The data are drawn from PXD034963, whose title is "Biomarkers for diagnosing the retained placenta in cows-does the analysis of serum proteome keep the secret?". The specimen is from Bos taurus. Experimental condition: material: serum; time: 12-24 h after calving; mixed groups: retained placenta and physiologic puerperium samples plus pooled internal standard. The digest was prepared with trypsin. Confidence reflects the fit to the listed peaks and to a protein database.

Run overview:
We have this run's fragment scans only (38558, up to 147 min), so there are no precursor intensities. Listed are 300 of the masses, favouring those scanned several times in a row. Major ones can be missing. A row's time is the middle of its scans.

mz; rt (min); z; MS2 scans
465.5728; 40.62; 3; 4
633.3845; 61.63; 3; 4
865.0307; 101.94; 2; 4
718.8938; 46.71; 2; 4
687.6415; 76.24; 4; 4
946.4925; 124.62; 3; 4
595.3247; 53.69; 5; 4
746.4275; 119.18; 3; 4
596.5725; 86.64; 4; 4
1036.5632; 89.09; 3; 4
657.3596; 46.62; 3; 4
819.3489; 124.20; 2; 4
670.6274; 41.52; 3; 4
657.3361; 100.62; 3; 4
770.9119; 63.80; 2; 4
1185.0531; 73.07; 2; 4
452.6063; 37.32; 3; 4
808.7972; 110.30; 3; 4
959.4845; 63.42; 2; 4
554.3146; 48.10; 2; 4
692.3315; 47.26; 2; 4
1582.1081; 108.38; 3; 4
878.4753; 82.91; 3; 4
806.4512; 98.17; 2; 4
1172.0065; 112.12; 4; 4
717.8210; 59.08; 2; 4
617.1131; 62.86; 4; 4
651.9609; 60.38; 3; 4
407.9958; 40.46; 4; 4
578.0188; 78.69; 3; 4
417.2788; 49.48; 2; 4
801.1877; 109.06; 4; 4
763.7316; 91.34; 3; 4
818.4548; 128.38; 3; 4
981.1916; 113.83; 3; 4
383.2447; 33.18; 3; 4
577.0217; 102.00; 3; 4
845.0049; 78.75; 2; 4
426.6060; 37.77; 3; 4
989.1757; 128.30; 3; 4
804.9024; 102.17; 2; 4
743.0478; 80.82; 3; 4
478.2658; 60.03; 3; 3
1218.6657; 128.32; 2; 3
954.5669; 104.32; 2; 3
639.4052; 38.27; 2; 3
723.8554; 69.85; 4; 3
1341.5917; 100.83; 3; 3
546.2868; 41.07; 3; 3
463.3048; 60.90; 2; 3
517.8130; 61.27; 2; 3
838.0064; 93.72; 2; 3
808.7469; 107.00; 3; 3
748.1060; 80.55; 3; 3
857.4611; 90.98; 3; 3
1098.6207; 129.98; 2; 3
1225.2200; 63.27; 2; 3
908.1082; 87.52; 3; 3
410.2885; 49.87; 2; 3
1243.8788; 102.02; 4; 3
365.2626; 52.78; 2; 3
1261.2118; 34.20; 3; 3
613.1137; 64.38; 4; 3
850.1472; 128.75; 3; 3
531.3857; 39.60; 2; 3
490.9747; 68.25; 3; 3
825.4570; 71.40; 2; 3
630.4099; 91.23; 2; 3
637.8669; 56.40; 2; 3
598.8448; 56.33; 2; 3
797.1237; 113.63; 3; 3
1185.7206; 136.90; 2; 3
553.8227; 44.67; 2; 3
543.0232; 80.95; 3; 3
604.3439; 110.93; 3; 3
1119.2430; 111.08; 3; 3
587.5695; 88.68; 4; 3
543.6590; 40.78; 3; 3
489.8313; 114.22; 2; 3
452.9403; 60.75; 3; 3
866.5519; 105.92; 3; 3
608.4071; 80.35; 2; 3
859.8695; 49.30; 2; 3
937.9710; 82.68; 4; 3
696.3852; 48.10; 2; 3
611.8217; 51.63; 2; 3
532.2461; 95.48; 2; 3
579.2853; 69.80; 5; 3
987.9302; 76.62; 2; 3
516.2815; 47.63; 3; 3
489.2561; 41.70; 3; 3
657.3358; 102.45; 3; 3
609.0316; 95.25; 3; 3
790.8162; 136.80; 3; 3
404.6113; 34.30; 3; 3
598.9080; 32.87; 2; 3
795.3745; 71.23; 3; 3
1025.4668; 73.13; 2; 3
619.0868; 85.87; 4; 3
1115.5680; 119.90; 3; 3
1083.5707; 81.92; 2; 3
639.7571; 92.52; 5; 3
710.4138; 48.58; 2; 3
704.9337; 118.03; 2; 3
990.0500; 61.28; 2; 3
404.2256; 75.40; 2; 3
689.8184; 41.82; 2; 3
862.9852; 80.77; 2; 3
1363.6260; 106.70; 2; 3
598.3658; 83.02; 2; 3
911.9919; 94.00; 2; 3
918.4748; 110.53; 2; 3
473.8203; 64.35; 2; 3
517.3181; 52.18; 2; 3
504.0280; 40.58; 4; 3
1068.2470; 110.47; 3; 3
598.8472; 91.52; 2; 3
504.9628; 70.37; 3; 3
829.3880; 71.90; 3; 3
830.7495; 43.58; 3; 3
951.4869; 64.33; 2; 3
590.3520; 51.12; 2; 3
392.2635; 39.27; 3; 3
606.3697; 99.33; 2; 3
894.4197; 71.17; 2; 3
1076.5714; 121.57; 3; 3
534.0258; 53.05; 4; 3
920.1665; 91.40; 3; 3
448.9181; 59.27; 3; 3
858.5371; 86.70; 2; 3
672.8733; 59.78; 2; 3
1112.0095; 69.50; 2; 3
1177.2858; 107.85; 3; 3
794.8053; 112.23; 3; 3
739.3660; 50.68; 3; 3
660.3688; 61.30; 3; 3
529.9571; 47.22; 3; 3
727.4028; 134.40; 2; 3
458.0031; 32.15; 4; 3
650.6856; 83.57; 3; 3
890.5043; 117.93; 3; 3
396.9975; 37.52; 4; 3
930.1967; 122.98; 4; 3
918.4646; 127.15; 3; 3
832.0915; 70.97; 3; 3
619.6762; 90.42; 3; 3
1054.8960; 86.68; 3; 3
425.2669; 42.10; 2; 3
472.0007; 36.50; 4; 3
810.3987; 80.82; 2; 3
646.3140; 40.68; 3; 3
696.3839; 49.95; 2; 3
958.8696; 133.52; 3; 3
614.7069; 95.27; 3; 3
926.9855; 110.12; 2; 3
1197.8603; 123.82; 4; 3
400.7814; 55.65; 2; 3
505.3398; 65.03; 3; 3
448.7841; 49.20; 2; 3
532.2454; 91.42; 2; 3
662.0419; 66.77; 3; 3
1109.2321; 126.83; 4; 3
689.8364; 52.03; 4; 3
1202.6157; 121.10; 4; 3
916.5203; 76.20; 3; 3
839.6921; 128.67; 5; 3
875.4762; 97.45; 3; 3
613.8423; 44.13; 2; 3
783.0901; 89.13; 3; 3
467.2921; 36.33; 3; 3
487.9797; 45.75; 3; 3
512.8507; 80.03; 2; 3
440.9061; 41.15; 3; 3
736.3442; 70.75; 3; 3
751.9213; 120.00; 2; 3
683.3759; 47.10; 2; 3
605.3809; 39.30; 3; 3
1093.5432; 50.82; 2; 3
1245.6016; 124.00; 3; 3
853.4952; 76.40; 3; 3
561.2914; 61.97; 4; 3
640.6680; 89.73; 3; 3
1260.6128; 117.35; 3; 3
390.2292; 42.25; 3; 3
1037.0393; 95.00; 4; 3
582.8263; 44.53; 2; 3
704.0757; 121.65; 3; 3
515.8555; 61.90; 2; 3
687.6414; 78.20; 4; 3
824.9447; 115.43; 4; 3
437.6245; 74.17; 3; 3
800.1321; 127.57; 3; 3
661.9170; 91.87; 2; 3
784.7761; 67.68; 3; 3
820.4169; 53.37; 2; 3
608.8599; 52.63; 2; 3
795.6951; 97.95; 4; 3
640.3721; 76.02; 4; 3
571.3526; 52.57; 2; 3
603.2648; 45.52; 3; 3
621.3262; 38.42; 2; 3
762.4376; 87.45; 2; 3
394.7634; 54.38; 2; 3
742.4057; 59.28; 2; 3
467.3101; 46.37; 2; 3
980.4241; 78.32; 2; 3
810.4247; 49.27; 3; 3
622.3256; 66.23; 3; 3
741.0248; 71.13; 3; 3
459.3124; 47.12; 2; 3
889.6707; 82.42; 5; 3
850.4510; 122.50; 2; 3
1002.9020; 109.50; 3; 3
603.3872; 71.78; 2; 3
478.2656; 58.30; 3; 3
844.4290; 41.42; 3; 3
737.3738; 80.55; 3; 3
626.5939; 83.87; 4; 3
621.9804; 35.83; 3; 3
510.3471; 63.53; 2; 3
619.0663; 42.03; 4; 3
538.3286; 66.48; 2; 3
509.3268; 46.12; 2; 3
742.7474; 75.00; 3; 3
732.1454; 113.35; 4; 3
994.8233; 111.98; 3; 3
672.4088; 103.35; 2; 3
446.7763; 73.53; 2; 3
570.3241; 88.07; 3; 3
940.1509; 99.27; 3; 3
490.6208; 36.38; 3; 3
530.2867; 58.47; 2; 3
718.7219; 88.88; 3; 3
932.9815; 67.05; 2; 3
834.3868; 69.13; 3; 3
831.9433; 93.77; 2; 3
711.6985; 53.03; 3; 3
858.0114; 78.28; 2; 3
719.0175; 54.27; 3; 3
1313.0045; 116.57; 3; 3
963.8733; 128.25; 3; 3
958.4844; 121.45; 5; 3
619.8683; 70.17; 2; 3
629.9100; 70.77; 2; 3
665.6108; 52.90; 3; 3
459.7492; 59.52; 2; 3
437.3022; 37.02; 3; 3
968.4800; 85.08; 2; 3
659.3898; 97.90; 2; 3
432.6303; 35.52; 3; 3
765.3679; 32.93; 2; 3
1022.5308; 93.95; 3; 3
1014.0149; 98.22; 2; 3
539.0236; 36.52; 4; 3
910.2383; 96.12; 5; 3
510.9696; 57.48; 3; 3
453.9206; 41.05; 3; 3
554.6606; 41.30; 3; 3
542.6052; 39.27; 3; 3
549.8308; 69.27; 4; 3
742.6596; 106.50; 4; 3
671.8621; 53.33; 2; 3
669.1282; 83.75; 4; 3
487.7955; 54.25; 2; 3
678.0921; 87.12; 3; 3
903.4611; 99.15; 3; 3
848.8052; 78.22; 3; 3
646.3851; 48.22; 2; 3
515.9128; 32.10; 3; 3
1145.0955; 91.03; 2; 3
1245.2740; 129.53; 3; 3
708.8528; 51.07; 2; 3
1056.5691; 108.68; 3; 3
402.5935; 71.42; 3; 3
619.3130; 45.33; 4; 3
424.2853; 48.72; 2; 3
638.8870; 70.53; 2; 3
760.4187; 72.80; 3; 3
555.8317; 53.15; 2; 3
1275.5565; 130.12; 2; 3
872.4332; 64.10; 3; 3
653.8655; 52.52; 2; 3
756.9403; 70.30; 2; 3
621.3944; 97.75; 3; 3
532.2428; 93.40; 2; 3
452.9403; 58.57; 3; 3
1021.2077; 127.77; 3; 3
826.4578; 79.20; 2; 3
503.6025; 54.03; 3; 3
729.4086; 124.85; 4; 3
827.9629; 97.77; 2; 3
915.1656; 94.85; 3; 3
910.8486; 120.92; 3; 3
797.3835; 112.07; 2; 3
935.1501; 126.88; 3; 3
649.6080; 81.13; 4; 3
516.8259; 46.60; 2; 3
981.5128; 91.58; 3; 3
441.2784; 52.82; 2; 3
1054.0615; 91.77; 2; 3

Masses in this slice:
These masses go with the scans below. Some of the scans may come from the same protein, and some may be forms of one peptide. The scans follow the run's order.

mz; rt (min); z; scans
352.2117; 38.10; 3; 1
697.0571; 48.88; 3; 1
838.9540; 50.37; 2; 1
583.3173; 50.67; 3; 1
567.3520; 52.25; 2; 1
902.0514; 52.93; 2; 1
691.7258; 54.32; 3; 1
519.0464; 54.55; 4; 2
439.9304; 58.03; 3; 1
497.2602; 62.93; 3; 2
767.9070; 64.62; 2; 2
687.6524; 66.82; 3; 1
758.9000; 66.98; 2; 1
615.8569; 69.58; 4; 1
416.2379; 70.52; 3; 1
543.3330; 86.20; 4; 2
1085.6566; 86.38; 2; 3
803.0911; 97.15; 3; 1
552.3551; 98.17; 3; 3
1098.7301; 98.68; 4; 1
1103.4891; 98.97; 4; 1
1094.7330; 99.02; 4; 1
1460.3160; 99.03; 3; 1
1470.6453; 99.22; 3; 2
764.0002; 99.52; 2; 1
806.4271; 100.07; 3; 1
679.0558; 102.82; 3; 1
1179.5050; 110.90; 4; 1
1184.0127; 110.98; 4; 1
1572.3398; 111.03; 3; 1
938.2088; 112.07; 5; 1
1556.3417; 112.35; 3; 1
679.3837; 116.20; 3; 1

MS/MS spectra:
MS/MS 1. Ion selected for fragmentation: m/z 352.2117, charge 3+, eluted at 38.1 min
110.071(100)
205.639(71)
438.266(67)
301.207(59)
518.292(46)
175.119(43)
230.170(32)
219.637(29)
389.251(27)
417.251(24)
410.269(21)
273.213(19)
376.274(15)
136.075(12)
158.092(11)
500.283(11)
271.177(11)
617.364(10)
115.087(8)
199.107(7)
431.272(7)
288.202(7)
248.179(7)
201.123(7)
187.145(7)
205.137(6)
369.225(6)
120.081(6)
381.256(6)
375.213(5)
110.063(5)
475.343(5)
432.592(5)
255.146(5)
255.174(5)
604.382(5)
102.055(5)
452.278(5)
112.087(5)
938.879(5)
Peak assignments:
- 175.12: y1
- 288.20: y2
- 389.25: y3
- 518.29: y4
- 617.36: y5
- 301.21: b1
- 438.27: b2
- 219.64: b2++
- 158.09: y1-NH3
- 271.18: y2-NH3
- 500.28: y4-H2O
- 375.21: b5-H2O++
- 273.21: a1
- 410.27: a2
- 102.06: imm(E)
- 110.07: imm(H)
- 112.09: imm(R-NH3)
- 230.17: intact tag
Possible identities:
1. (+229.16)-AHVETLR, probability 99%
From: Apolipoprotein A-I (APOA1, P15497)

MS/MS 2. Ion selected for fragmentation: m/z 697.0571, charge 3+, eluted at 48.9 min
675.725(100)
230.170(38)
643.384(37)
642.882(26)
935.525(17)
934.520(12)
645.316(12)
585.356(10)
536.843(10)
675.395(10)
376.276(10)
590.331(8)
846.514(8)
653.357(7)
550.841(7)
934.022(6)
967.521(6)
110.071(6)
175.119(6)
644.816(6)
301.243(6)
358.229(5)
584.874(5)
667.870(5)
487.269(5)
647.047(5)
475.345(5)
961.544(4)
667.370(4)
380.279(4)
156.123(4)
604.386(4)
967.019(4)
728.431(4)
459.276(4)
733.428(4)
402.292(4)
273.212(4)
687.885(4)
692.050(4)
Peak assignments:
- 376.28: y1
- 475.35: y2
- 604.39: y3
- 733.43: y4
- 846.51: y5
- 961.54: y6
- 728.43: y8++
- 358.23: b1
- 487.27: b2
- 459.28: a2
- 675.73: precursor-CH4SO+++
- 110.07: imm(H)
- 230.17: intact tag
Possible identities:
1. (+229.16)-QEM(+15.99)HK(+229.16)DLEEVK(+229.16), probability 90%
From: Apolipoprotein A-I (APOA1, P15497)

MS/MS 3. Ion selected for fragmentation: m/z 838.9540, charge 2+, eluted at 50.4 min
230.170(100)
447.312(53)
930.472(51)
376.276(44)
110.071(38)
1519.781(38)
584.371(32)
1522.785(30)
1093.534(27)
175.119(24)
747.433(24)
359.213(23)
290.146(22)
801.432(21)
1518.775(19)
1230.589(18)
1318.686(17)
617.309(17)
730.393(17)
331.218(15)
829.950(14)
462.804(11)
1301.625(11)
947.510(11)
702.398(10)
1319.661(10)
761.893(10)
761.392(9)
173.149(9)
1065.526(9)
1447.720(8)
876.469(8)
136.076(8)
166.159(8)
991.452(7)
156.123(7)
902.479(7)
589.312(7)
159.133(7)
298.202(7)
Peak assignments:
- 376.28: y1
- 447.31: y2
- 584.37: y3
- 747.43: y4
- 876.47: y5
- 947.51: y6
- 1318.69: y11
- 359.21: b1
- 617.31: b5
- 730.39: b6
- 801.43: b7
- 930.47: b8
- 1093.53: b9
- 1230.59: b10
- 1301.63: b11
- 331.22: a1
- 589.31: a5
- 702.40: a6
- 902.48: a8
- 829.95: precursor-H2O++
- 110.07: imm(H)
- 136.08: imm(Y)
- 230.17: intact tag
Possible identities:
1. (+229.16)-EGGGSLAEYHAK(+229.16), probability 99%
From: Apolipoprotein A-I (APOA1, P15497)

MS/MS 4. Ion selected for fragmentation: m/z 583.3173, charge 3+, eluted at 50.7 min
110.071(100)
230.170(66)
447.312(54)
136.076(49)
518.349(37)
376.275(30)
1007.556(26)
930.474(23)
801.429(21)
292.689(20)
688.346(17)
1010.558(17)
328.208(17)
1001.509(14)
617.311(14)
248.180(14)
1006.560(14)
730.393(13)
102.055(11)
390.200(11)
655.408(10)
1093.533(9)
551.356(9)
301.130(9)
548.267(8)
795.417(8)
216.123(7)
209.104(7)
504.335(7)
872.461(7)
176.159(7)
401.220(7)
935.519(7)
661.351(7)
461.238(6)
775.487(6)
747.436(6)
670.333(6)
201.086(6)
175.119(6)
Against scan 3, this peptide measures about 71.04 Da heavier. The peaks in common include scan 3's b5, b6, b7, b8 and b9. Shifted by that mass: scan 3's y1 to 447.31 (y2 here), y2 to 518.35 (y3 here), y3 to 655.41 (y4 here).
Peak assignments:
- 447.31: y2
- 518.35: y3
- 655.41: y4
- 328.21: y4++
- 617.31: b5
- 730.39: b6
- 801.43: b7
- 930.47: b8
- 1093.53: b9
- 201.09: int(AE)
- 209.10: int(HA)
- 301.13: int(YH)
- 102.06: imm(E)
- 110.07: imm(H)
- 136.08: imm(Y)
- 230.17: intact tag
Possible identities:
1. (+229.16)-EGGGSLAEYHAK(+229.16)A, probability 99%
From: Apolipoprotein A-I (APOA1, P15497)

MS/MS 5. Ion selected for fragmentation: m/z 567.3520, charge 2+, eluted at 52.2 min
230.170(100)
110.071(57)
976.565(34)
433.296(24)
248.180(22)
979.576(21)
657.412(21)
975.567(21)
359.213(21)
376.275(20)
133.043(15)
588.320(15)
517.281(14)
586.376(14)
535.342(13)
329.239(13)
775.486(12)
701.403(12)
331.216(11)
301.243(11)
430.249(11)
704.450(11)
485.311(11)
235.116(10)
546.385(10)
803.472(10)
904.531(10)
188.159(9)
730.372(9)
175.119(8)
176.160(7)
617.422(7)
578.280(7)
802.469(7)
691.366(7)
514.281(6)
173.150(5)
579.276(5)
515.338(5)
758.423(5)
Peak assignments:
- 376.28: y1
- 433.30: y2
- 546.39: y3
- 617.42: y4
- 704.45: y5
- 775.49: y6
- 359.21: b1
- 430.25: b2
- 517.28: b3
- 588.32: b4
- 701.40: b5
- 758.42: b6
- 331.22: a1
- 230.17: intact tag
Possible identities:
1. (+229.16)-EASALGK(+229.16), probability 99%
From: Apolipoprotein A-I (APOA1, P15497)

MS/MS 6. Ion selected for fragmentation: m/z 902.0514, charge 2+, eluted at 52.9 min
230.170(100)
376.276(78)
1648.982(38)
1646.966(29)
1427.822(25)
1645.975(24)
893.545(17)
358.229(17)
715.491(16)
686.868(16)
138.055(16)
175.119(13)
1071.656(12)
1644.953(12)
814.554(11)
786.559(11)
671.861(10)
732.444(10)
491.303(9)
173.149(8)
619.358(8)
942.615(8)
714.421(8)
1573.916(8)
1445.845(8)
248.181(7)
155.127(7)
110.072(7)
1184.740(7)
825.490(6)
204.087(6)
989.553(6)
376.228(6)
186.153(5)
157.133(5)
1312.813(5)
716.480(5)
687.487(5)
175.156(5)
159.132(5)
Peak assignments:
- 376.28: y1
- 491.30: y2
- 619.36: y3
- 732.44: y4
- 989.55: y6
- 358.23: b1
- 715.49: b2
- 814.55: b3
- 942.62: b4
- 1071.66: b5
- 1184.74: b6
- 1312.81: b7
- 1427.82: b8
- 714.42: b8++
- 687.49: a2
- 786.56: a3
- 893.55: precursor-NH3++
- 230.17: intact tag
Possible identities:
1. (+229.16)-QK(+229.16)VQELQDK(+229.16), probability 99%
From: Apolipoprotein A-I (APOA1, P15497)

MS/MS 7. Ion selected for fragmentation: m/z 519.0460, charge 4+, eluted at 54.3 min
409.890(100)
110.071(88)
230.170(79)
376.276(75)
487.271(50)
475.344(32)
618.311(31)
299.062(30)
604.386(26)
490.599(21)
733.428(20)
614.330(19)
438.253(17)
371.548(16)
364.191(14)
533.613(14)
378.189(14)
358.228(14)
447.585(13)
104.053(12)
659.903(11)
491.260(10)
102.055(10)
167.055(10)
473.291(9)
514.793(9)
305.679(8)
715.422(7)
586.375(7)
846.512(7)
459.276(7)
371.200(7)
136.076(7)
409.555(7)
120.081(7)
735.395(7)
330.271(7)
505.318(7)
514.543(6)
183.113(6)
Relative to scan 2, this peptide measures about 15.99 Da lighter. Shared peaks include scan 2's b1, b2, y1, y2, y3, y4 and y5.
Peak assignments:
- 376.28: y1
- 475.34: y2
- 604.39: y3
- 733.43: y4
- 846.51: y5
- 659.90: y7++
- 358.23: b1
- 487.27: b2
- 618.31: b3
- 378.19: b4++
- 371.55: b5+++
- 614.33: b6++
- 409.89: b6+++
- 447.59: b7+++
- 735.40: b8++
- 490.60: b8+++
- 533.61: b9+++
- 586.38: y3-H2O
- 715.42: y4-H2O
- 459.28: a2
- 514.54: precursor-H2O++++
- 514.79: precursor-NH3++++
- 473.29: int(K(+229.16)D)
- 102.06: imm(E)
- 104.05: imm(M)
- 110.07: imm(H)
- 230.17: intact tag
Possible identities:
1. (+229.16)-QEMHK(+229.16)DLEEVK(+229.16), probability 99%
From: Apolipoprotein A-I (APOA1, P15497)

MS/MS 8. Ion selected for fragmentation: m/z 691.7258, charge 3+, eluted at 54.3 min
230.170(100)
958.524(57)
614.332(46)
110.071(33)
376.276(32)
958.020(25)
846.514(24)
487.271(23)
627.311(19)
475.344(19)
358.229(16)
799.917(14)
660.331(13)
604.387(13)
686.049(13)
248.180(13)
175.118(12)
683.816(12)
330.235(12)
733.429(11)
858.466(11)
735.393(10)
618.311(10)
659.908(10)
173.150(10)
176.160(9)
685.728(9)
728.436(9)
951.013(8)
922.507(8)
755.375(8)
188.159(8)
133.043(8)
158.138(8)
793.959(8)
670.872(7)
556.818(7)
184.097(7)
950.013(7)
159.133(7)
Same neutral mass as scan 7, at another charge and at about the same time. The peaks in common include scan 7's b6++, b8++, y1, y2, y3, y4, y5 and y7++.
Peak assignments:
- 376.28: y1
- 475.34: y2
- 604.39: y3
- 733.43: y4
- 846.51: y5
- 659.91: y7++
- 728.44: y8++
- 793.96: y9++
- 858.47: y10++
- 358.23: b1
- 487.27: b2
- 618.31: b3
- 755.38: b4
- 556.82: b5++
- 614.33: b6++
- 670.87: b7++
- 735.39: b8++
- 799.92: b9++
- 330.24: a1
- 685.73: precursor-H2O+++
- 686.05: precursor-NH3+++
- 110.07: imm(H)
- 230.17: intact tag
Possible identities:
1. (+229.16)-QEMHK(+229.16)DLEEVK(+229.16), probability 99%
From: Apolipoprotein A-I (APOA1, P15497)

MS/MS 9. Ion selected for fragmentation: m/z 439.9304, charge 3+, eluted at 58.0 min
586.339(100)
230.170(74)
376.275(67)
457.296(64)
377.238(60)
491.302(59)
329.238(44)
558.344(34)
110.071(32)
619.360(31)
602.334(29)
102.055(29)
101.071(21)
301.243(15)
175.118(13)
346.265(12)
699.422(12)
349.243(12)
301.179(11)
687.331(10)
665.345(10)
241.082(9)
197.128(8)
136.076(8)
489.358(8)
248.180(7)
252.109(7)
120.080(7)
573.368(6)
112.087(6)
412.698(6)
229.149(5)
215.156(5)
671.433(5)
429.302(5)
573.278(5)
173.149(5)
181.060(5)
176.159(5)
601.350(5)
Compared with scan 6, the neutral mass is about 485.32 Da lighter. The peaks in common include scan 6's y1, y2 and y3. Shifted by that mass: that scan's b3 to 329.24 (b1 here), b4 to 457.30 (b2 here), b5 to 586.34 (b3 here), b6 to 699.42 (b4 here).
Peak assignments:
- 376.28: y1
- 491.30: y2
- 619.36: y3
- 329.24: b1
- 457.30: b2
- 586.34: b3
- 699.42: b4
- 601.35: y3-H2O
- 602.33: y3-NH3
- 301.18: y3-H2O++
- 301.24: a1
- 429.30: a2
- 558.34: a3
- 101.07: imm(Q)
- 102.06: imm(E)
- 230.17: intact tag
Possible identities:
1. (+229.16)-VQELQDK(+229.16), probability 99%
From: Apolipoprotein A-I (APOA1, P15497)

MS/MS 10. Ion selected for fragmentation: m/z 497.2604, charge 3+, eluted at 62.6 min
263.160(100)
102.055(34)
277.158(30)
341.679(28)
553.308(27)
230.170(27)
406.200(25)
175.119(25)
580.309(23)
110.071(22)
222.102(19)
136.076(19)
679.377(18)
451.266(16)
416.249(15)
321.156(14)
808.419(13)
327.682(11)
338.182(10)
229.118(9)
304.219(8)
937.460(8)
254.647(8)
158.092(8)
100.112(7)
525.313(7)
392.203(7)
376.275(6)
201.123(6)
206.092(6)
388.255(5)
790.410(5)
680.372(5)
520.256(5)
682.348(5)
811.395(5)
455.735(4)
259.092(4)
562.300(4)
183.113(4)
Peak assignments:
- 175.12: y1
- 338.18: y2
- 451.27: y3
- 580.31: y4
- 679.38: y5
- 808.42: y6
- 937.46: y7
- 416.25: b1
- 553.31: b2
- 277.16: b2++
- 682.35: b3
- 341.68: b3++
- 811.40: b4
- 406.20: b4++
- 455.74: b5++
- 520.26: b6++
- 158.09: y1-NH3
- 321.16: y2-NH3
- 562.30: y4-H2O
- 790.41: y6-H2O
- 388.26: a1
- 525.31: a2
- 201.12: int(EV-CO)
- 229.12: int(EV)
- 259.09: int(EE)
- 102.06: imm(E)
- 110.07: imm(H)
- 136.08: imm(Y)
- 230.17: intact tag
Possible identities:
1. (+229.16)-WHEEVEIYR, probability 99%
From: Apolipoprotein A-I (APOA1, P15497)

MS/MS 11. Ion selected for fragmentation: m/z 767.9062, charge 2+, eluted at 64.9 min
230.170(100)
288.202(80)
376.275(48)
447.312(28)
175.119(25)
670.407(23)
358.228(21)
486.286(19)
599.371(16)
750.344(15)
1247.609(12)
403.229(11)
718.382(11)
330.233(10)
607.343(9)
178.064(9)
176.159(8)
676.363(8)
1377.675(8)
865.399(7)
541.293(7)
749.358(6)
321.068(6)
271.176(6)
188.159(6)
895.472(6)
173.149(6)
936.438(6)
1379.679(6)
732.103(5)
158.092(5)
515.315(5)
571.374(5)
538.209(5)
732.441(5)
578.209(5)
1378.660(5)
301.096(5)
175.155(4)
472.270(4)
Peak assignments:
- 175.12: y1
- 288.20: y2
- 403.23: y3
- 865.40: y7
- 936.44: y8
- 358.23: b1
- 486.29: b2
- 599.37: b3
- 670.41: b4
- 1247.61: b9
- 158.09: y1-NH3
- 271.18: y2-NH3
- 750.34: y6-H2O
- 330.23: a1
- 571.37: a3
- 578.21: int(PYSDD)
- 230.17: intact tag
Possible identities:
1. (+229.16)-QQLAPYSDDLR, probability 99%
From: Apolipoprotein A-I (APOA1, P15497)

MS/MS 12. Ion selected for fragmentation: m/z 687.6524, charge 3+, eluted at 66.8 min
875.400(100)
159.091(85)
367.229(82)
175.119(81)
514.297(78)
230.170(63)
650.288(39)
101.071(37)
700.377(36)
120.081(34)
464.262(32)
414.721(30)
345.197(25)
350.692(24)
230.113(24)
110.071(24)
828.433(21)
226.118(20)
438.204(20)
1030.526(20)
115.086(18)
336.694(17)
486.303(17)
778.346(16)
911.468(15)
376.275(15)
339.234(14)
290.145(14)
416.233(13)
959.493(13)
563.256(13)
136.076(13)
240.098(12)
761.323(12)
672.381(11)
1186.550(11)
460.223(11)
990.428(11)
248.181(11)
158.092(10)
Peak assignments:
- 175.12: y1
- 290.15: y2
- 563.26: y4
- 650.29: y5
- 778.35: y6
- 875.40: y7
- 438.20: y7++
- 990.43: y8
- 367.23: b1
- 514.30: b2
- 700.38: b3
- 350.69: b3++
- 828.43: b4
- 414.72: b4++
- 1186.55: b7
- 158.09: y1-NH3
- 761.32: y6-NH3
- 339.23: a1
- 486.30: a2
- 672.38: a3
- 226.12: int(PQ)
- 101.07: imm(Q)
- 110.07: imm(H)
- 120.08: imm(F)
- 159.09: imm(W)
- 230.17: intact tag
Possible identities:
1. (+229.16)-HFWQQDDPQSSWDR, probability 99%
From: Apolipoprotein A-I (APOA1, P15497)

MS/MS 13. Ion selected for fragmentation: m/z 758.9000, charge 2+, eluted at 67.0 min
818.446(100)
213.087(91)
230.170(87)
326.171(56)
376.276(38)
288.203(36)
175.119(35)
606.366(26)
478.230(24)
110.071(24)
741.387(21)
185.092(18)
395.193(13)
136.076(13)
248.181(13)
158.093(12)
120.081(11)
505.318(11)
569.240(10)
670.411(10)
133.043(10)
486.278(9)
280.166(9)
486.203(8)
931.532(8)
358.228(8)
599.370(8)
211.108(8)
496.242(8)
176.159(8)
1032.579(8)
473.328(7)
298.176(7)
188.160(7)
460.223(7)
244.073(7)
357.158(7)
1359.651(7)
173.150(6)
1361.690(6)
Peak assignments:
- 175.12: y1
- 288.20: y2
- 358.23: b1
- 599.37: b3
- 670.41: b4
- 158.09: y1-NH3
- 136.08: imm(Y)
- 230.17: intact tag
Possible identities:
1. (+229.16)-QQLAPYSD(-18.01)DLR, probability 35%
2. (+229.16)-QQLAPYSDD(-18.01)LR, probability 35%
3. (+229.16)-QQLAPYS(-18.01)DDLR, probability 20%
Localization is not certain.
From: Apolipoprotein A-I (APOA1, P15497)

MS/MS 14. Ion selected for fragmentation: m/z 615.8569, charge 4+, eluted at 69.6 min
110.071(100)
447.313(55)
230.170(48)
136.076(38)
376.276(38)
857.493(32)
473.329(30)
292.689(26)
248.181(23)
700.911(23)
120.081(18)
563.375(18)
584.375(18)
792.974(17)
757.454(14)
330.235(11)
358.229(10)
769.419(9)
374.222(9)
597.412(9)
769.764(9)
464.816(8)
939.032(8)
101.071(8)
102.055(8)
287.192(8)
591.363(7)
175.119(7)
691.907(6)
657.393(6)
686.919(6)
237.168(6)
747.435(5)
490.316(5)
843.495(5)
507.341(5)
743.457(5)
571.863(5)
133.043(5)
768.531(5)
Against scan 3, this peptide measures about 783.51 Da heavier. Shared peaks include scan 3's y1, y2, y3 and y4.
Peak assignments:
- 376.28: y1
- 447.31: y2
- 584.38: y3
- 292.69: y3++
- 747.44: y4
- 374.22: y4++
- 507.34: b5++
- 571.86: b6++
- 657.39: b9++
- 700.91: b10++
- 757.45: b11++
- 792.97: b12++
- 857.49: b13++
- 939.03: b14++
- 591.36: b7-H2O++
- 691.91: b10-H2O++
- 102.06: imm(E)
- 110.07: imm(H)
- 136.08: imm(Y)
- 230.17: intact tag
Possible identities:
1. (+229.16)-LEALK(+229.16)EGGGSLAEYHAK(+229.16), probability 99%
From: Apolipoprotein A-I (APOA1, P15497)

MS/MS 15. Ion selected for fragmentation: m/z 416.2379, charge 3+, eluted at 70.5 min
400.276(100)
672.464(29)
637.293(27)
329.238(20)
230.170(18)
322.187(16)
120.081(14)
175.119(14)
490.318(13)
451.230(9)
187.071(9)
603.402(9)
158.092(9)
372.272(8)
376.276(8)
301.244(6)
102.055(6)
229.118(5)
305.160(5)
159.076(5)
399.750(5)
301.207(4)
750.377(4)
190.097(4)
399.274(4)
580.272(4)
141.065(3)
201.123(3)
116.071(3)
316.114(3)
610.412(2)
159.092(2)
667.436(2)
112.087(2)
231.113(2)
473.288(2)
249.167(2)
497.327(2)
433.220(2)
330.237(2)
Peak assignments:
- 175.12: y1
- 322.19: y2
- 451.23: y3
- 580.27: y4
- 637.29: y5
- 750.38: y6
- 329.24: b1
- 400.28: b2
- 497.33: b3
- 610.41: b4
- 667.44: b5
- 158.09: y1-NH3
- 305.16: y2-NH3
- 433.22: y3-H2O
- 301.24: a1
- 159.08: int(GE-CO)
- 187.07: int(GE)
- 316.11: int(GEE)
- 102.06: imm(E)
- 112.09: imm(R-NH3)
- 120.08: imm(F)
- 230.17: intact tag
Possible identities:
1. (+229.16)-VAPLGEEFR, probability 99%
From: Apolipoprotein A-I (APOA1, P15497)

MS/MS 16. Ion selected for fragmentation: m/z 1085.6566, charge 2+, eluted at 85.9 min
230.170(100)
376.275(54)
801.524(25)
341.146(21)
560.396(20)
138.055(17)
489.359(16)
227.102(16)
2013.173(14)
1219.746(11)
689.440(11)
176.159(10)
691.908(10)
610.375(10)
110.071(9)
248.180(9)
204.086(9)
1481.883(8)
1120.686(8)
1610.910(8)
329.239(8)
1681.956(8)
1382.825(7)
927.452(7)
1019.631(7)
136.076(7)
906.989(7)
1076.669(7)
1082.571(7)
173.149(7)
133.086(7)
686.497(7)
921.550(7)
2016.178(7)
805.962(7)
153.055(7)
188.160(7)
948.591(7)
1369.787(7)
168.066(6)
Peak assignments:
- 376.28: y1
- 489.36: y2
- 560.40: y3
- 689.44: y4
- 1369.79: y10
- 921.55: y12++
- 329.24: b1
- 686.50: b2
- 801.52: b3
- 948.59: b4
- 1019.63: b5
- 1120.69: b6
- 1219.75: b7
- 610.38: b7++
- 1382.83: b8
- 691.91: b8++
- 1481.88: b9
- 1610.91: b10
- 805.96: b10++
- 1681.96: b11
- 136.08: imm(Y)
- 230.17: intact tag
Possible identities:
1. (+229.16)-VK(+229.16)DFATVYVEAIK(+229.16), probability 99%
From: Apolipoprotein A-I (APOA1, P15497)

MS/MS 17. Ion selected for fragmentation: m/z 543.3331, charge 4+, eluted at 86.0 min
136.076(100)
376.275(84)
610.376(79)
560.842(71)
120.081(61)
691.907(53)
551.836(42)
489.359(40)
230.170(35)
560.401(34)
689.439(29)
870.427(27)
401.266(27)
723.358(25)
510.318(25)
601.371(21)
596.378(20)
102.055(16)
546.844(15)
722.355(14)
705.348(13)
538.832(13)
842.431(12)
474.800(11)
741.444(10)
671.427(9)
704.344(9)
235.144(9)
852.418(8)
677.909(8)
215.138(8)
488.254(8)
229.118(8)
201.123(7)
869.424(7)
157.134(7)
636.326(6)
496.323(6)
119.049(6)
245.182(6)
Same neutral mass as scan 16, at another charge and at about the same time. Recurring here: scan 16's b7++, b8++, y1, y2, y3 and y4.
Peak assignments:
- 376.28: y1
- 489.36: y2
- 245.18: y2++
- 560.40: y3
- 689.44: y4
- 401.27: b3++
- 474.80: b4++
- 510.32: b5++
- 560.84: b6++
- 610.38: b7++
- 691.91: b8++
- 741.44: b9++
- 671.43: y4-H2O
- 551.84: b6-H2O++
- 601.37: b7-H2O++
- 538.83: precursor-H2O++++
- 201.12: int(TV)
- 229.12: int(VE)
- 102.06: imm(E)
- 120.08: imm(F)
- 136.08: imm(Y)
- 230.17: intact tag
Possible identities:
1. (+229.16)-VK(+229.16)DFATVYVEAIK(+229.16), probability 99%
From: Apolipoprotein A-I (APOA1, P15497)

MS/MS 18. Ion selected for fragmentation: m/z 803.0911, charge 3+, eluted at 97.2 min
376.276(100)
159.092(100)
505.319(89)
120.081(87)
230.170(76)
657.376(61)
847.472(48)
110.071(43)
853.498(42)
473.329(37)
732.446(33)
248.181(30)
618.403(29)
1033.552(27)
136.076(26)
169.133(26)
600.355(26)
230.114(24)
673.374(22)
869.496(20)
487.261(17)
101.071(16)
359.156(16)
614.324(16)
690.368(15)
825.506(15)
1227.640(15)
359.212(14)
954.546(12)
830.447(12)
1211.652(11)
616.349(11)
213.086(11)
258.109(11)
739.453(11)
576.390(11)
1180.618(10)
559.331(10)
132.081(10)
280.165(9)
Peak assignments:
- 376.28: y1
- 505.32: y2
- 618.40: y3
- 732.45: y4
- 847.47: y5
- 1033.55: y6
- 1180.62: y7
- 359.21: b1
- 600.36: b3
- 657.38: b4
- 869.50: b6
- 1227.64: b9
- 830.45: y5-NH3
- 230.11: int(TQ)
- 258.11: int(QE)
- 359.16: int(TQE)
- 101.07: imm(Q)
- 120.08: imm(F)
- 159.09: imm(W)
- 230.17: intact tag
Possible identities:
1. (+229.16)-EQLGP(+15.99)VTQEFWDNLEK(+229.16), probability 30%
From: Apolipoprotein A-I (APOA1, P15497), if the peptide is right

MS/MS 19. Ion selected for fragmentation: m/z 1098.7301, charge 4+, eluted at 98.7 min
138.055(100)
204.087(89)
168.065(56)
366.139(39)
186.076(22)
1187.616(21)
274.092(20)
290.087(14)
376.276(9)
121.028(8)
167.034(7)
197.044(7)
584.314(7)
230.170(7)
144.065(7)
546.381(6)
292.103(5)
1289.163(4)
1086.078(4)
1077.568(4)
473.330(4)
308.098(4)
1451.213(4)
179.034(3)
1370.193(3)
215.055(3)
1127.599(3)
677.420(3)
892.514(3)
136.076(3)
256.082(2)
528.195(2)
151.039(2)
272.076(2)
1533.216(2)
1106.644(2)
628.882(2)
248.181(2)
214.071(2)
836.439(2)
Peak assignments:
- 376.28: y1
- 546.38: y3
- 677.42: y4
- 892.51: y6
- 1106.64: y8
- 836.44: b5
- 138.06: HexNAc fragment
- 144.07: HexNAc fragment
- 168.07: HexNAc-2H2O
- 186.08: HexNAc-H2O
- 204.09: HexNAc
- 274.09: NeuAc-H2O
- 290.09: NeuGc-H2O
- 292.10: NeuAc
- 308.10: NeuGc
- 366.14: HexHexNAc
- 528.20: Hex2HexNAc
- 1086.08: Y0++
- 1187.62: Y1++
- 1289.16: Y2++
- 1370.19: Y3++
- 1451.21: Y4++
- 136.08: imm(Y)
- 230.17: intact tag
Possible identities:
1. (+229.16)-SNYELN(+2220.77)DTLSQMGIK(+229.16), probability 90%
From: Serpin A3-3 (SERPINA3-3, Q3ZEJ6) (or a close relative)

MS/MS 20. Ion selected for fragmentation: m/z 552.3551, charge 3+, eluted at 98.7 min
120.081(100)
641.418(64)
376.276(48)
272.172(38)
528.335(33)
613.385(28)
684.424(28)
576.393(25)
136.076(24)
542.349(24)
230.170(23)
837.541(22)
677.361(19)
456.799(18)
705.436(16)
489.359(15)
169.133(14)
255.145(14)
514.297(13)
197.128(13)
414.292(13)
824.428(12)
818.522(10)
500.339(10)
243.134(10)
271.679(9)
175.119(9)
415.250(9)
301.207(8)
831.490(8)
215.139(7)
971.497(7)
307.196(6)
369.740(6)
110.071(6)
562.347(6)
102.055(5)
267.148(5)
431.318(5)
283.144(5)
Peak assignments:
- 376.28: y1
- 489.36: y2
- 576.39: y3
- 705.44: y4
- 818.52: y5
- 415.25: b2
- 528.34: b3
- 641.42: b4
- 837.54: b6
- 500.34: a3
- 102.06: imm(E)
- 230.17: intact tag
Possible identities:
1. (+229.16)-QGLLPVLESLK(+229.16), probability 99%
From: Apolipoprotein A-I (APOA1, P15497)

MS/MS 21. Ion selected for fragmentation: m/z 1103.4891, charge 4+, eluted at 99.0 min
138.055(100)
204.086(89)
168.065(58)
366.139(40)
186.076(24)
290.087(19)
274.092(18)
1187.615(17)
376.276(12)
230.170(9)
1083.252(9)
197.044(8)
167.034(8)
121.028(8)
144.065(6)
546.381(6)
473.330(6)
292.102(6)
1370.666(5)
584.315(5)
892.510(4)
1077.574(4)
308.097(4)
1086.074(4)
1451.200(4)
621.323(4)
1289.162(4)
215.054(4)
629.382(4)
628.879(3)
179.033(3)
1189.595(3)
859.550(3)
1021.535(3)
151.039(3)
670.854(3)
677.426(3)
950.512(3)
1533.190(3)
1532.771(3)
Peak assignments:
- 376.28: y1
- 546.38: y3
- 677.43: y4
- 892.51: y6
- 138.06: HexNAc fragment
- 144.07: HexNAc fragment
- 168.07: HexNAc-2H2O
- 186.08: HexNAc-H2O
- 204.09: HexNAc
- 366.14: HexHexNAc
- 1086.07: Y0++
- 1187.62: Y1++
- 1289.16: Y2++
- 1451.20: Y4++
- 230.17: intact tag
Possible identities:
1. (+229.16)-SNYELNDTLSQMGIK(+229.16) with an N-glycan of about 2239 Da, composition not settled, taking the precursor as the M+1 isotope peak, probability 90%
From: Serpin A3-3 (SERPINA3-3, Q3ZEJ6) (or a close relative)

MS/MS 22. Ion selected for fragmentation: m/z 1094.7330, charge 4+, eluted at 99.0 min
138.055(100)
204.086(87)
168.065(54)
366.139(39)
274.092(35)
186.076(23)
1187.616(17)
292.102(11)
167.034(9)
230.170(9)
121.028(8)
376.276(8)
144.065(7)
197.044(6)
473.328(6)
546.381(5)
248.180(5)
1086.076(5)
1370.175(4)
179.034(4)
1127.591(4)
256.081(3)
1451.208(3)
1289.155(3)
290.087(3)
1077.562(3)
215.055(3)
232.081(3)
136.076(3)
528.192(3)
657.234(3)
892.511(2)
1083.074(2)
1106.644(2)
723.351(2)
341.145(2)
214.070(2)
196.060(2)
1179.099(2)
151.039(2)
Peak assignments:
- 376.28: y1
- 546.38: y3
- 892.51: y6
- 1106.64: y8
- 723.35: b4
- 138.06: HexNAc fragment
- 144.07: HexNAc fragment
- 168.07: HexNAc-2H2O
- 186.08: HexNAc-H2O
- 204.09: HexNAc
- 274.09: NeuAc-H2O
- 292.10: NeuAc
- 366.14: HexHexNAc
- 528.19: Hex2HexNAc
- 657.23: HexHexNAcNeuAc
- 1086.08: Y0++
- 1187.62: Y1++
- 1289.16: Y2++
- 1370.18: Y3++
- 1451.21: Y4++
- 136.08: imm(Y)
- 230.17: intact tag
Possible identities:
1. (+229.16)-SNYELN(+2204.77)DTLSQMGIK(+229.16), probability 90%
From: Serpin A3-3 (SERPINA3-3, Q3ZEJ6) (or a close relative)

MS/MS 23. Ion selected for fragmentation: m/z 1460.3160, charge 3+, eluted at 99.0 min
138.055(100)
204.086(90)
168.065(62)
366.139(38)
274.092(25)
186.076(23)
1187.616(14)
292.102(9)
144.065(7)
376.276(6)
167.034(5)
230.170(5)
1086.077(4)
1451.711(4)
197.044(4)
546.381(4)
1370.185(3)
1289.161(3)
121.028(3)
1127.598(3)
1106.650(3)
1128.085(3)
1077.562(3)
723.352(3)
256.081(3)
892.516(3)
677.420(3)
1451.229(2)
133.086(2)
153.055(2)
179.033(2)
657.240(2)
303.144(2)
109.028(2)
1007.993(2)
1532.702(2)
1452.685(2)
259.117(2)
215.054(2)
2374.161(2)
Peak assignments:
- 376.28: y1
- 546.38: y3
- 677.42: y4
- 892.52: y6
- 1106.65: y8
- 723.35: b4
- 138.06: HexNAc fragment
- 144.07: HexNAc fragment
- 168.07: HexNAc-2H2O
- 186.08: HexNAc-H2O
- 204.09: HexNAc
- 274.09: NeuAc-H2O
- 292.10: NeuAc
- 366.14: HexHexNAc
- 657.24: HexHexNAcNeuAc
- 1086.08: Y0++
- 1187.62: Y1++
- 1289.16: Y2++
- 1370.19: Y3++
- 1451.23: Y4++
- 230.17: intact tag
Possible identities:
1. (+229.16)-SNYELNDTLSQMGIK(+229.16) carrying about 2206 Da of N-glycan of unsettled composition, taking the precursor as the M+2 isotope peak, probability 90%
From: Serpin A3-3 (SERPINA3-3, Q3ZEJ6) (or a close relative)

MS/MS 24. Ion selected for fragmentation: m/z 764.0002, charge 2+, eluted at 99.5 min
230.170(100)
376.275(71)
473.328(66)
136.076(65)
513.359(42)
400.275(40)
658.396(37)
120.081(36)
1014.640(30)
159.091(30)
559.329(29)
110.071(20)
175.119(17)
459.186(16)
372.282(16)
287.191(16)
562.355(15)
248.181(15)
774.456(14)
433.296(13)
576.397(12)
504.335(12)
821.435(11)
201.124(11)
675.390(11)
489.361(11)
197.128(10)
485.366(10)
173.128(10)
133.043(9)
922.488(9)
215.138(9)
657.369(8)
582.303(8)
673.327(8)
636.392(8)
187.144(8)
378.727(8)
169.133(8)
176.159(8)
Relative to scan 20, this peptide measures about 128.06 Da lighter. The peaks in common include that scan's y1, y2 and y3. Moved by the same mass: scan 20's b2 to 287.19 (b1 here), b3 to 400.28 (b2 here), b4 to 513.36 (b3 here).
Peak assignments:
- 376.28: y1
- 489.36: y2
- 576.40: y3
- 1014.64: y7
- 287.19: b1
- 400.28: b2
- 513.36: b3
- 372.28: a2
- 485.37: a3
- 230.17: intact tag
Possible identities:
1. (+229.16)-GLLPVLESLK(+229.16), probability 99%
From: Apolipoprotein A-I (APOA1, P15497)

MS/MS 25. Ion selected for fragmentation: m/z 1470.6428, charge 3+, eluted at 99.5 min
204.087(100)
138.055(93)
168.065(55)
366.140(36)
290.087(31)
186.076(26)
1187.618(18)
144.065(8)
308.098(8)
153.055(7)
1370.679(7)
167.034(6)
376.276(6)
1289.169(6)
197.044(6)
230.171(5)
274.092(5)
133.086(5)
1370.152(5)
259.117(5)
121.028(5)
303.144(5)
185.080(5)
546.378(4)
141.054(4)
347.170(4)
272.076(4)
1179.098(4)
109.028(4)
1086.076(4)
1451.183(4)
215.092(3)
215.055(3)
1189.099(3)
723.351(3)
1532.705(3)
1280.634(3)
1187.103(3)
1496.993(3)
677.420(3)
Peak assignments:
- 376.28: y1
- 546.38: y3
- 677.42: y4
- 723.35: b4
- 138.06: HexNAc fragment
- 144.07: HexNAc fragment
- 168.07: HexNAc-2H2O
- 186.08: HexNAc-H2O
- 204.09: HexNAc
- 366.14: HexHexNAc
- 1086.08: Y0++
- 1187.62: Y1++
- 1289.17: Y2++
- 1451.18: Y4++
- 230.17: intact tag
Possible identities:
1. (+229.16)-SNYELNDTLSQMGIK(+229.16), glycosylated (about 2239 Da of glycan, composition uncertain), probability 90%
From: Serpin A3-3 (SERPINA3-3, Q3ZEJ6) (or a close relative)

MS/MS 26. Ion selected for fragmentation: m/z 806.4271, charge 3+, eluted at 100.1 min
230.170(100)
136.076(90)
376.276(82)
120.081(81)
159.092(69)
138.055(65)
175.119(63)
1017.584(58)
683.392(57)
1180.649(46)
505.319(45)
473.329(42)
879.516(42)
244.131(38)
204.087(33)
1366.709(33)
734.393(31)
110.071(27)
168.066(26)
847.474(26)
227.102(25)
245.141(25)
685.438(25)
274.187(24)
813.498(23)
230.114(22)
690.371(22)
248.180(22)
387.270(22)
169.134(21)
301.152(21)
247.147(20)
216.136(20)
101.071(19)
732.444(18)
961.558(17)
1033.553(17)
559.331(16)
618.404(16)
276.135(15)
Peak assignments:
- 376.28: y1
- 505.32: y2
- 618.40: y3
- 732.44: y4
- 847.47: y5
- 1033.55: y6
- 683.39: b6
- 879.52: b8
- 120.08: b2-NH3++
- 1366.71: b12-H2O
- 101.07: imm(Q)
- 159.09: imm(W)
- 230.17: intact tag
Possible identities:
1. VREQLGPVTQEFWDNLEK(+229.16), probability 90%
From: Apolipoprotein A-I (APOA1, P15497)

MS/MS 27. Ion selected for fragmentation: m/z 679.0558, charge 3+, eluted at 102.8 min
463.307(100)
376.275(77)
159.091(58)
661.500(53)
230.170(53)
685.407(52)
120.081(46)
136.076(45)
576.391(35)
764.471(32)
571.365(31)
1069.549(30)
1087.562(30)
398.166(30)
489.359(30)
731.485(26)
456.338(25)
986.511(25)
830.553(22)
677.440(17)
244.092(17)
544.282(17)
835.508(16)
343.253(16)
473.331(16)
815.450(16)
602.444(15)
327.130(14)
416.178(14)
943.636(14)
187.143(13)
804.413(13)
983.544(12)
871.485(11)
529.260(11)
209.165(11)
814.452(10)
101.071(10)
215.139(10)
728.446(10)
Peak assignments:
- 376.28: y1
- 463.31: y2
- 576.39: y3
- 677.44: y4
- 764.47: y5
- 835.51: y6
- 343.25: b1
- 456.34: b2
- 571.37: b3
- 685.41: b4
- 871.49: b5
- 986.51: b6
- 1087.56: b7
- 1069.55: b7-H2O
- 187.14: int(TL-CO)
- 215.14: int(TL)
- 159.09: imm(W)
- 230.17: intact tag
Possible identities:
1. (+229.16)-LLDNWDTLASTLSK(+229.16), probability 99%
From: Apolipoprotein A-I (APOA1, P15497)

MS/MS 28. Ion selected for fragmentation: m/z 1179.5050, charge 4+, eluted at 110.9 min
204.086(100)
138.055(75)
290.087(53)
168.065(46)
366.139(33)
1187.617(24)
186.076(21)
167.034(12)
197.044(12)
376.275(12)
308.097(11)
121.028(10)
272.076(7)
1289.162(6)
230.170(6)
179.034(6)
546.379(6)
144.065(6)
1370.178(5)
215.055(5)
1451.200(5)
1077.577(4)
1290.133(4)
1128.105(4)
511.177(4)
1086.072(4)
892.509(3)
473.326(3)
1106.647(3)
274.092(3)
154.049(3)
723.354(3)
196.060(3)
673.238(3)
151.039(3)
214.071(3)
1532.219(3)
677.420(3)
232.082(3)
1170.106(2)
Peak assignments:
- 376.28: y1
- 546.38: y3
- 677.42: y4
- 892.51: y6
- 1106.65: y8
- 723.35: b4
- 138.06: HexNAc fragment
- 144.07: HexNAc fragment
- 168.07: HexNAc-2H2O
- 186.08: HexNAc-H2O
- 204.09: HexNAc
- 290.09: NeuGc-H2O
- 308.10: NeuGc
- 366.14: HexHexNAc
- 1086.07: Y0++
- 1187.62: Y1++
- 1289.16: Y2++
- 1370.18: Y3++
- 1451.20: Y4++
- 1532.22: Y5++
- 230.17: intact tag
Possible identities:
1. (+229.16)-SNYELN(+2543.85)DTLSQMGIK(+229.16), probability 90%
From: Serpin A3-3 (SERPINA3-3, Q3ZEJ6) (or a close relative)

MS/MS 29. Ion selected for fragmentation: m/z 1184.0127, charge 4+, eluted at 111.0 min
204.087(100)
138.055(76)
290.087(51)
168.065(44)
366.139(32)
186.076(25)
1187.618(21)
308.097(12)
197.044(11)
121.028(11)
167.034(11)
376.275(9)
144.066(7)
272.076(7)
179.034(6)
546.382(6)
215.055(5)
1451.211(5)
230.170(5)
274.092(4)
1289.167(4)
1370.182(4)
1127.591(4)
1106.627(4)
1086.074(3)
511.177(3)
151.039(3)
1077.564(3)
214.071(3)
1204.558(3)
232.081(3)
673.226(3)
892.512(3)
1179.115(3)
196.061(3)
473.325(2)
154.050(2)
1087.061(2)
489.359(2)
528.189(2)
Peak assignments:
- 376.28: y1
- 489.36: y2
- 546.38: y3
- 892.51: y6
- 138.06: HexNAc fragment
- 144.07: HexNAc fragment
- 168.07: HexNAc-2H2O
- 186.08: HexNAc-H2O
- 204.09: HexNAc
- 290.09: NeuGc-H2O
- 308.10: NeuGc
- 366.14: HexHexNAc
- 528.19: Hex2HexNAc
- 1086.07: Y0++
- 1187.62: Y1++
- 1370.18: Y3++
- 1451.21: Y4++
- 230.17: intact tag
Possible identities:
1. (+229.16)-SNYELNDTLSQMGIK(+229.16) plus an N-glycan near 2561 Da; its composition is open, taking the precursor as the M+1 isotope peak, probability 90%
From: Serpin A3-3 (SERPINA3-3, Q3ZEJ6) (or a close relative)

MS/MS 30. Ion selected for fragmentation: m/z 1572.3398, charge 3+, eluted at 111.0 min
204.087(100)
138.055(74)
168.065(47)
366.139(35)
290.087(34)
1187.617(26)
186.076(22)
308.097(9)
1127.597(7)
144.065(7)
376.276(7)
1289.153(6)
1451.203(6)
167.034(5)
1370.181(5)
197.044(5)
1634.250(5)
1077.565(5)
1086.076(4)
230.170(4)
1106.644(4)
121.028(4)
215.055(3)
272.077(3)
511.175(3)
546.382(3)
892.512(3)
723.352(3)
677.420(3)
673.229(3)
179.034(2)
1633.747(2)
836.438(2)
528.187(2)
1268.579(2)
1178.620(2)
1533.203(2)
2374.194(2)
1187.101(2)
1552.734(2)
Peak assignments:
- 376.28: y1
- 546.38: y3
- 677.42: y4
- 892.51: y6
- 1106.64: y8
- 723.35: b4
- 836.44: b5
- 138.06: HexNAc fragment
- 144.07: HexNAc fragment
- 168.07: HexNAc-2H2O
- 186.08: HexNAc-H2O
- 204.09: HexNAc
- 290.09: NeuGc-H2O
- 308.10: NeuGc
- 366.14: HexHexNAc
- 528.19: Hex2HexNAc
- 1086.08: Y0++
- 1187.62: Y1++
- 1289.15: Y2++
- 1370.18: Y3++
- 1451.20: Y4++
- 230.17: intact tag
Possible identities:
1. (+229.16)-SNYELN(+2543.85)DTLSQMGIK(+229.16), probability 90%
From: Serpin A3-3 (SERPINA3-3, Q3ZEJ6) (or a close relative)

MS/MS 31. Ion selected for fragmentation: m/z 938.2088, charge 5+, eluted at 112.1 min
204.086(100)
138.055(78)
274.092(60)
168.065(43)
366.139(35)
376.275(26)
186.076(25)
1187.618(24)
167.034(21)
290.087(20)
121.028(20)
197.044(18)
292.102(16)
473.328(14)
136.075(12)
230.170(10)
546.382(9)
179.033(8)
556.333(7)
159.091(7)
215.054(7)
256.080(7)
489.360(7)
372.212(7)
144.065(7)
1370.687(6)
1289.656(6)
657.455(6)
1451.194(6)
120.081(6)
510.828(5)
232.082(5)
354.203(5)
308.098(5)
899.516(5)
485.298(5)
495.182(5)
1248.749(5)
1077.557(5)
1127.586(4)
Peak assignments:
- 376.28: y1
- 489.36: y2
- 546.38: y3
- 138.06: HexNAc fragment
- 144.07: HexNAc fragment
- 168.07: HexNAc-2H2O
- 186.08: HexNAc-H2O
- 204.09: HexNAc
- 366.14: HexHexNAc
- 1187.62: Y1++
- 1451.19: Y4++
- 136.08: imm(Y)
- 230.17: intact tag
Possible identities:
1. (+229.16)-SNYELNDTLSQMGIK(+229.16) with an N-glycan of about 2515 Da, composition not settled, taking the precursor as the M+1 isotope peak, probability 90%
From: Serpin A3-3 (SERPINA3-3, Q3ZEJ6) (or a close relative)

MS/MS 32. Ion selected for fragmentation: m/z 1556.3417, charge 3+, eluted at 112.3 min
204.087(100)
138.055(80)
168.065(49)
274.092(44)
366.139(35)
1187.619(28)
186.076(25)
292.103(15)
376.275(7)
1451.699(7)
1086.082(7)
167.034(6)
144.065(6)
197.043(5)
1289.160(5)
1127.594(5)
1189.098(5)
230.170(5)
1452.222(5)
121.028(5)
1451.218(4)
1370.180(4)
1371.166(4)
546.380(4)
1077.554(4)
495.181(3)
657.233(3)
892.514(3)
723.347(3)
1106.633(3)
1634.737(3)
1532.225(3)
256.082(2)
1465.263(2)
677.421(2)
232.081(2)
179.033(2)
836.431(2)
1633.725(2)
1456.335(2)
Peak assignments:
- 376.28: y1
- 546.38: y3
- 677.42: y4
- 892.51: y6
- 1106.63: y8
- 723.35: b4
- 836.43: b5
- 138.06: HexNAc fragment
- 144.07: HexNAc fragment
- 168.07: HexNAc-2H2O
- 186.08: HexNAc-H2O
- 204.09: HexNAc
- 274.09: NeuAc-H2O
- 292.10: NeuAc
- 366.14: HexHexNAc
- 657.23: HexHexNAcNeuAc
- 1086.08: Y0++
- 1187.62: Y1++
- 1289.16: Y2++
- 1370.18: Y3++
- 1451.22: Y4++
- 1532.23: Y5++
- 230.17: intact tag
Possible identities:
1. (+229.16)-SNYELN(+2495.87)DTLSQMGIK(+229.16), probability 90%
From: Serpin A3-3 (SERPINA3-3, Q3ZEJ6) (or a close relative)

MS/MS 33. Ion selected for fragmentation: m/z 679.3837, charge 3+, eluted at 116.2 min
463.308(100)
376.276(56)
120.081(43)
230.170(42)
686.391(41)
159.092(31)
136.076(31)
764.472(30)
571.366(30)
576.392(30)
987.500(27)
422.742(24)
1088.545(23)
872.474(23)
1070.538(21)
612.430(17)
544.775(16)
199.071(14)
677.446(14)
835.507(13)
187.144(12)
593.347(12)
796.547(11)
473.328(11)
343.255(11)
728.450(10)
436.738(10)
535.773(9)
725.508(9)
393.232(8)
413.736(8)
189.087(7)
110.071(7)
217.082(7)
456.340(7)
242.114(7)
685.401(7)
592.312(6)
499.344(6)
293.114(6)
Relative to scan 27, the neutral mass is about 0.98 Da heavier. Shared peaks include scan 27's b2, b3, y1, y2, y3, y4, y5 and y6. Shifted by that mass: scan 27's b4 to 686.39, b5 to 872.47, b6 to 987.50, b7 to 1088.55.
Peak assignments:
- 376.28: y1
- 463.31: y2
- 576.39: y3
- 677.45: y4
- 764.47: y5
- 835.51: y6
- 343.26: b1
- 456.34: b2
- 571.37: b3
- 686.39: b4
- 872.47: b5
- 987.50: b6
- 1088.55: b7
- 1070.54: b7-H2O
- 189.09: int(ST)
- 199.07: int(DT-H2O)
- 217.08: int(DT)
- 159.09: imm(W)
- 230.17: intact tag
Possible identities:
1. (+229.16)-LLDN(+0.98)WDTLASTLSK(+229.16), probability 99%
From: Apolipoprotein A-I (APOA1, P15497)

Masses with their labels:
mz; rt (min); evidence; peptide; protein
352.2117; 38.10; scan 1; (+229.16)-AHVETLR; APOA1
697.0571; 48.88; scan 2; (+229.16)-QEM(+15.99)HK(+229.16)DLEEVK(+229.16); APOA1
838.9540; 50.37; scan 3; (+229.16)-EGGGSLAEYHAK(+229.16); APOA1
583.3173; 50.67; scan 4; (+229.16)-EGGGSLAEYHAK(+229.16)A; APOA1
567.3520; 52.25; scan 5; (+229.16)-EASALGK(+229.16); APOA1
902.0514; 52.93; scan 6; (+229.16)-QK(+229.16)VQELQDK(+229.16); APOA1
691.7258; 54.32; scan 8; (+229.16)-QEMHK(+229.16)DLEEVK(+229.16); APOA1
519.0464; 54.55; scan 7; (+229.16)-QEMHK(+229.16)DLEEVK(+229.16); APOA1
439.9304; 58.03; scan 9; (+229.16)-VQELQDK(+229.16); APOA1
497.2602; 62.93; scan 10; (+229.16)-WHEEVEIYR; APOA1
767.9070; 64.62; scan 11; (+229.16)-QQLAPYSDDLR; APOA1
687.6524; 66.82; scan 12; (+229.16)-HFWQQDDPQSSWDR; APOA1
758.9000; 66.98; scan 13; (+229.16)-QQLAPYSD(-18.01)DLR (site uncertain); APOA1
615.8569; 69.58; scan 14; (+229.16)-LEALK(+229.16)EGGGSLAEYHAK(+229.16); APOA1
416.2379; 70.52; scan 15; (+229.16)-VAPLGEEFR; APOA1
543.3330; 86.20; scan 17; (+229.16)-VK(+229.16)DFATVYVEAIK(+229.16); APOA1
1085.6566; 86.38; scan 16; (+229.16)-VK(+229.16)DFATVYVEAIK(+229.16); APOA1
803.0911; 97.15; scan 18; (+229.16)-EQLGP(+15.99)VTQEFWDNLEK(+229.16) (only a guess); APOA1, if the peptide is right
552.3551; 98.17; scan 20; (+229.16)-QGLLPVLESLK(+229.16); APOA1
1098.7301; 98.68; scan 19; (+229.16)-SNYELN(+2220.77)DTLSQMGIK(+229.16); SERPINA3-3 (or a close relative)
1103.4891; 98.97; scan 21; (+229.16)-SNYELNDTLSQMGIK(+229.16), glycosylated (about 2239 Da of glycan, composition uncertain), taking the precursor as the M+1 isotope peak; SERPINA3-3 (or a close relative)
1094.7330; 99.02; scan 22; (+229.16)-SNYELN(+2204.77)DTLSQMGIK(+229.16); SERPINA3-3 (or a close relative)
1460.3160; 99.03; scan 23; (+229.16)-SNYELNDTLSQMGIK(+229.16) carrying about 2206 Da of N-glycan of unsettled composition, taking the precursor as the M+2 isotope peak; SERPINA3-3 (or a close relative)
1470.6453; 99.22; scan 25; (+229.16)-SNYELNDTLSQMGIK(+229.16) plus an N-glycan near 2239 Da; its composition is open; SERPINA3-3 (or a close relative)
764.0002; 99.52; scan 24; (+229.16)-GLLPVLESLK(+229.16); APOA1
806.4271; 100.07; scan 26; VREQLGPVTQEFWDNLEK(+229.16); APOA1
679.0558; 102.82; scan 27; (+229.16)-LLDNWDTLASTLSK(+229.16); APOA1
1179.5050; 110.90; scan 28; (+229.16)-SNYELN(+2543.85)DTLSQMGIK(+229.16); SERPINA3-3 (or a close relative)
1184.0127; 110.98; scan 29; (+229.16)-SNYELNDTLSQMGIK(+229.16), glycosylated (about 2561 Da of glycan, composition uncertain), taking the precursor as the M+1 isotope peak; SERPINA3-3 (or a close relative)
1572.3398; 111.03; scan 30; (+229.16)-SNYELN(+2543.85)DTLSQMGIK(+229.16); SERPINA3-3 (or a close relative)
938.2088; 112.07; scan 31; (+229.16)-SNYELNDTLSQMGIK(+229.16), glycosylated (about 2515 Da of glycan, composition uncertain), taking the precursor as the M+1 isotope peak; SERPINA3-3 (or a close relative)
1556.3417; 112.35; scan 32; (+229.16)-SNYELN(+2495.87)DTLSQMGIK(+229.16); SERPINA3-3 (or a close relative)
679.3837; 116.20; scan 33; (+229.16)-LLDN(+0.98)WDTLASTLSK(+229.16); APOA1

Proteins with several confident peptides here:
- Scans 1, 2, 3, 4, 5, 6, 7, 8, 9, 10, 11, 12, 13, 14, 15, 16, 17, 20, 24, 26, 27 and 33: 17 peptides of Apolipoprotein A-I (APOA1, P15497). These scans cover residues 20-46, 57-63, 69-100, 107-117, 131-139, 142-150, 155-163, 177-194, 201-218 and 238-248 of its 265 residues. Scan 18 may belong here too.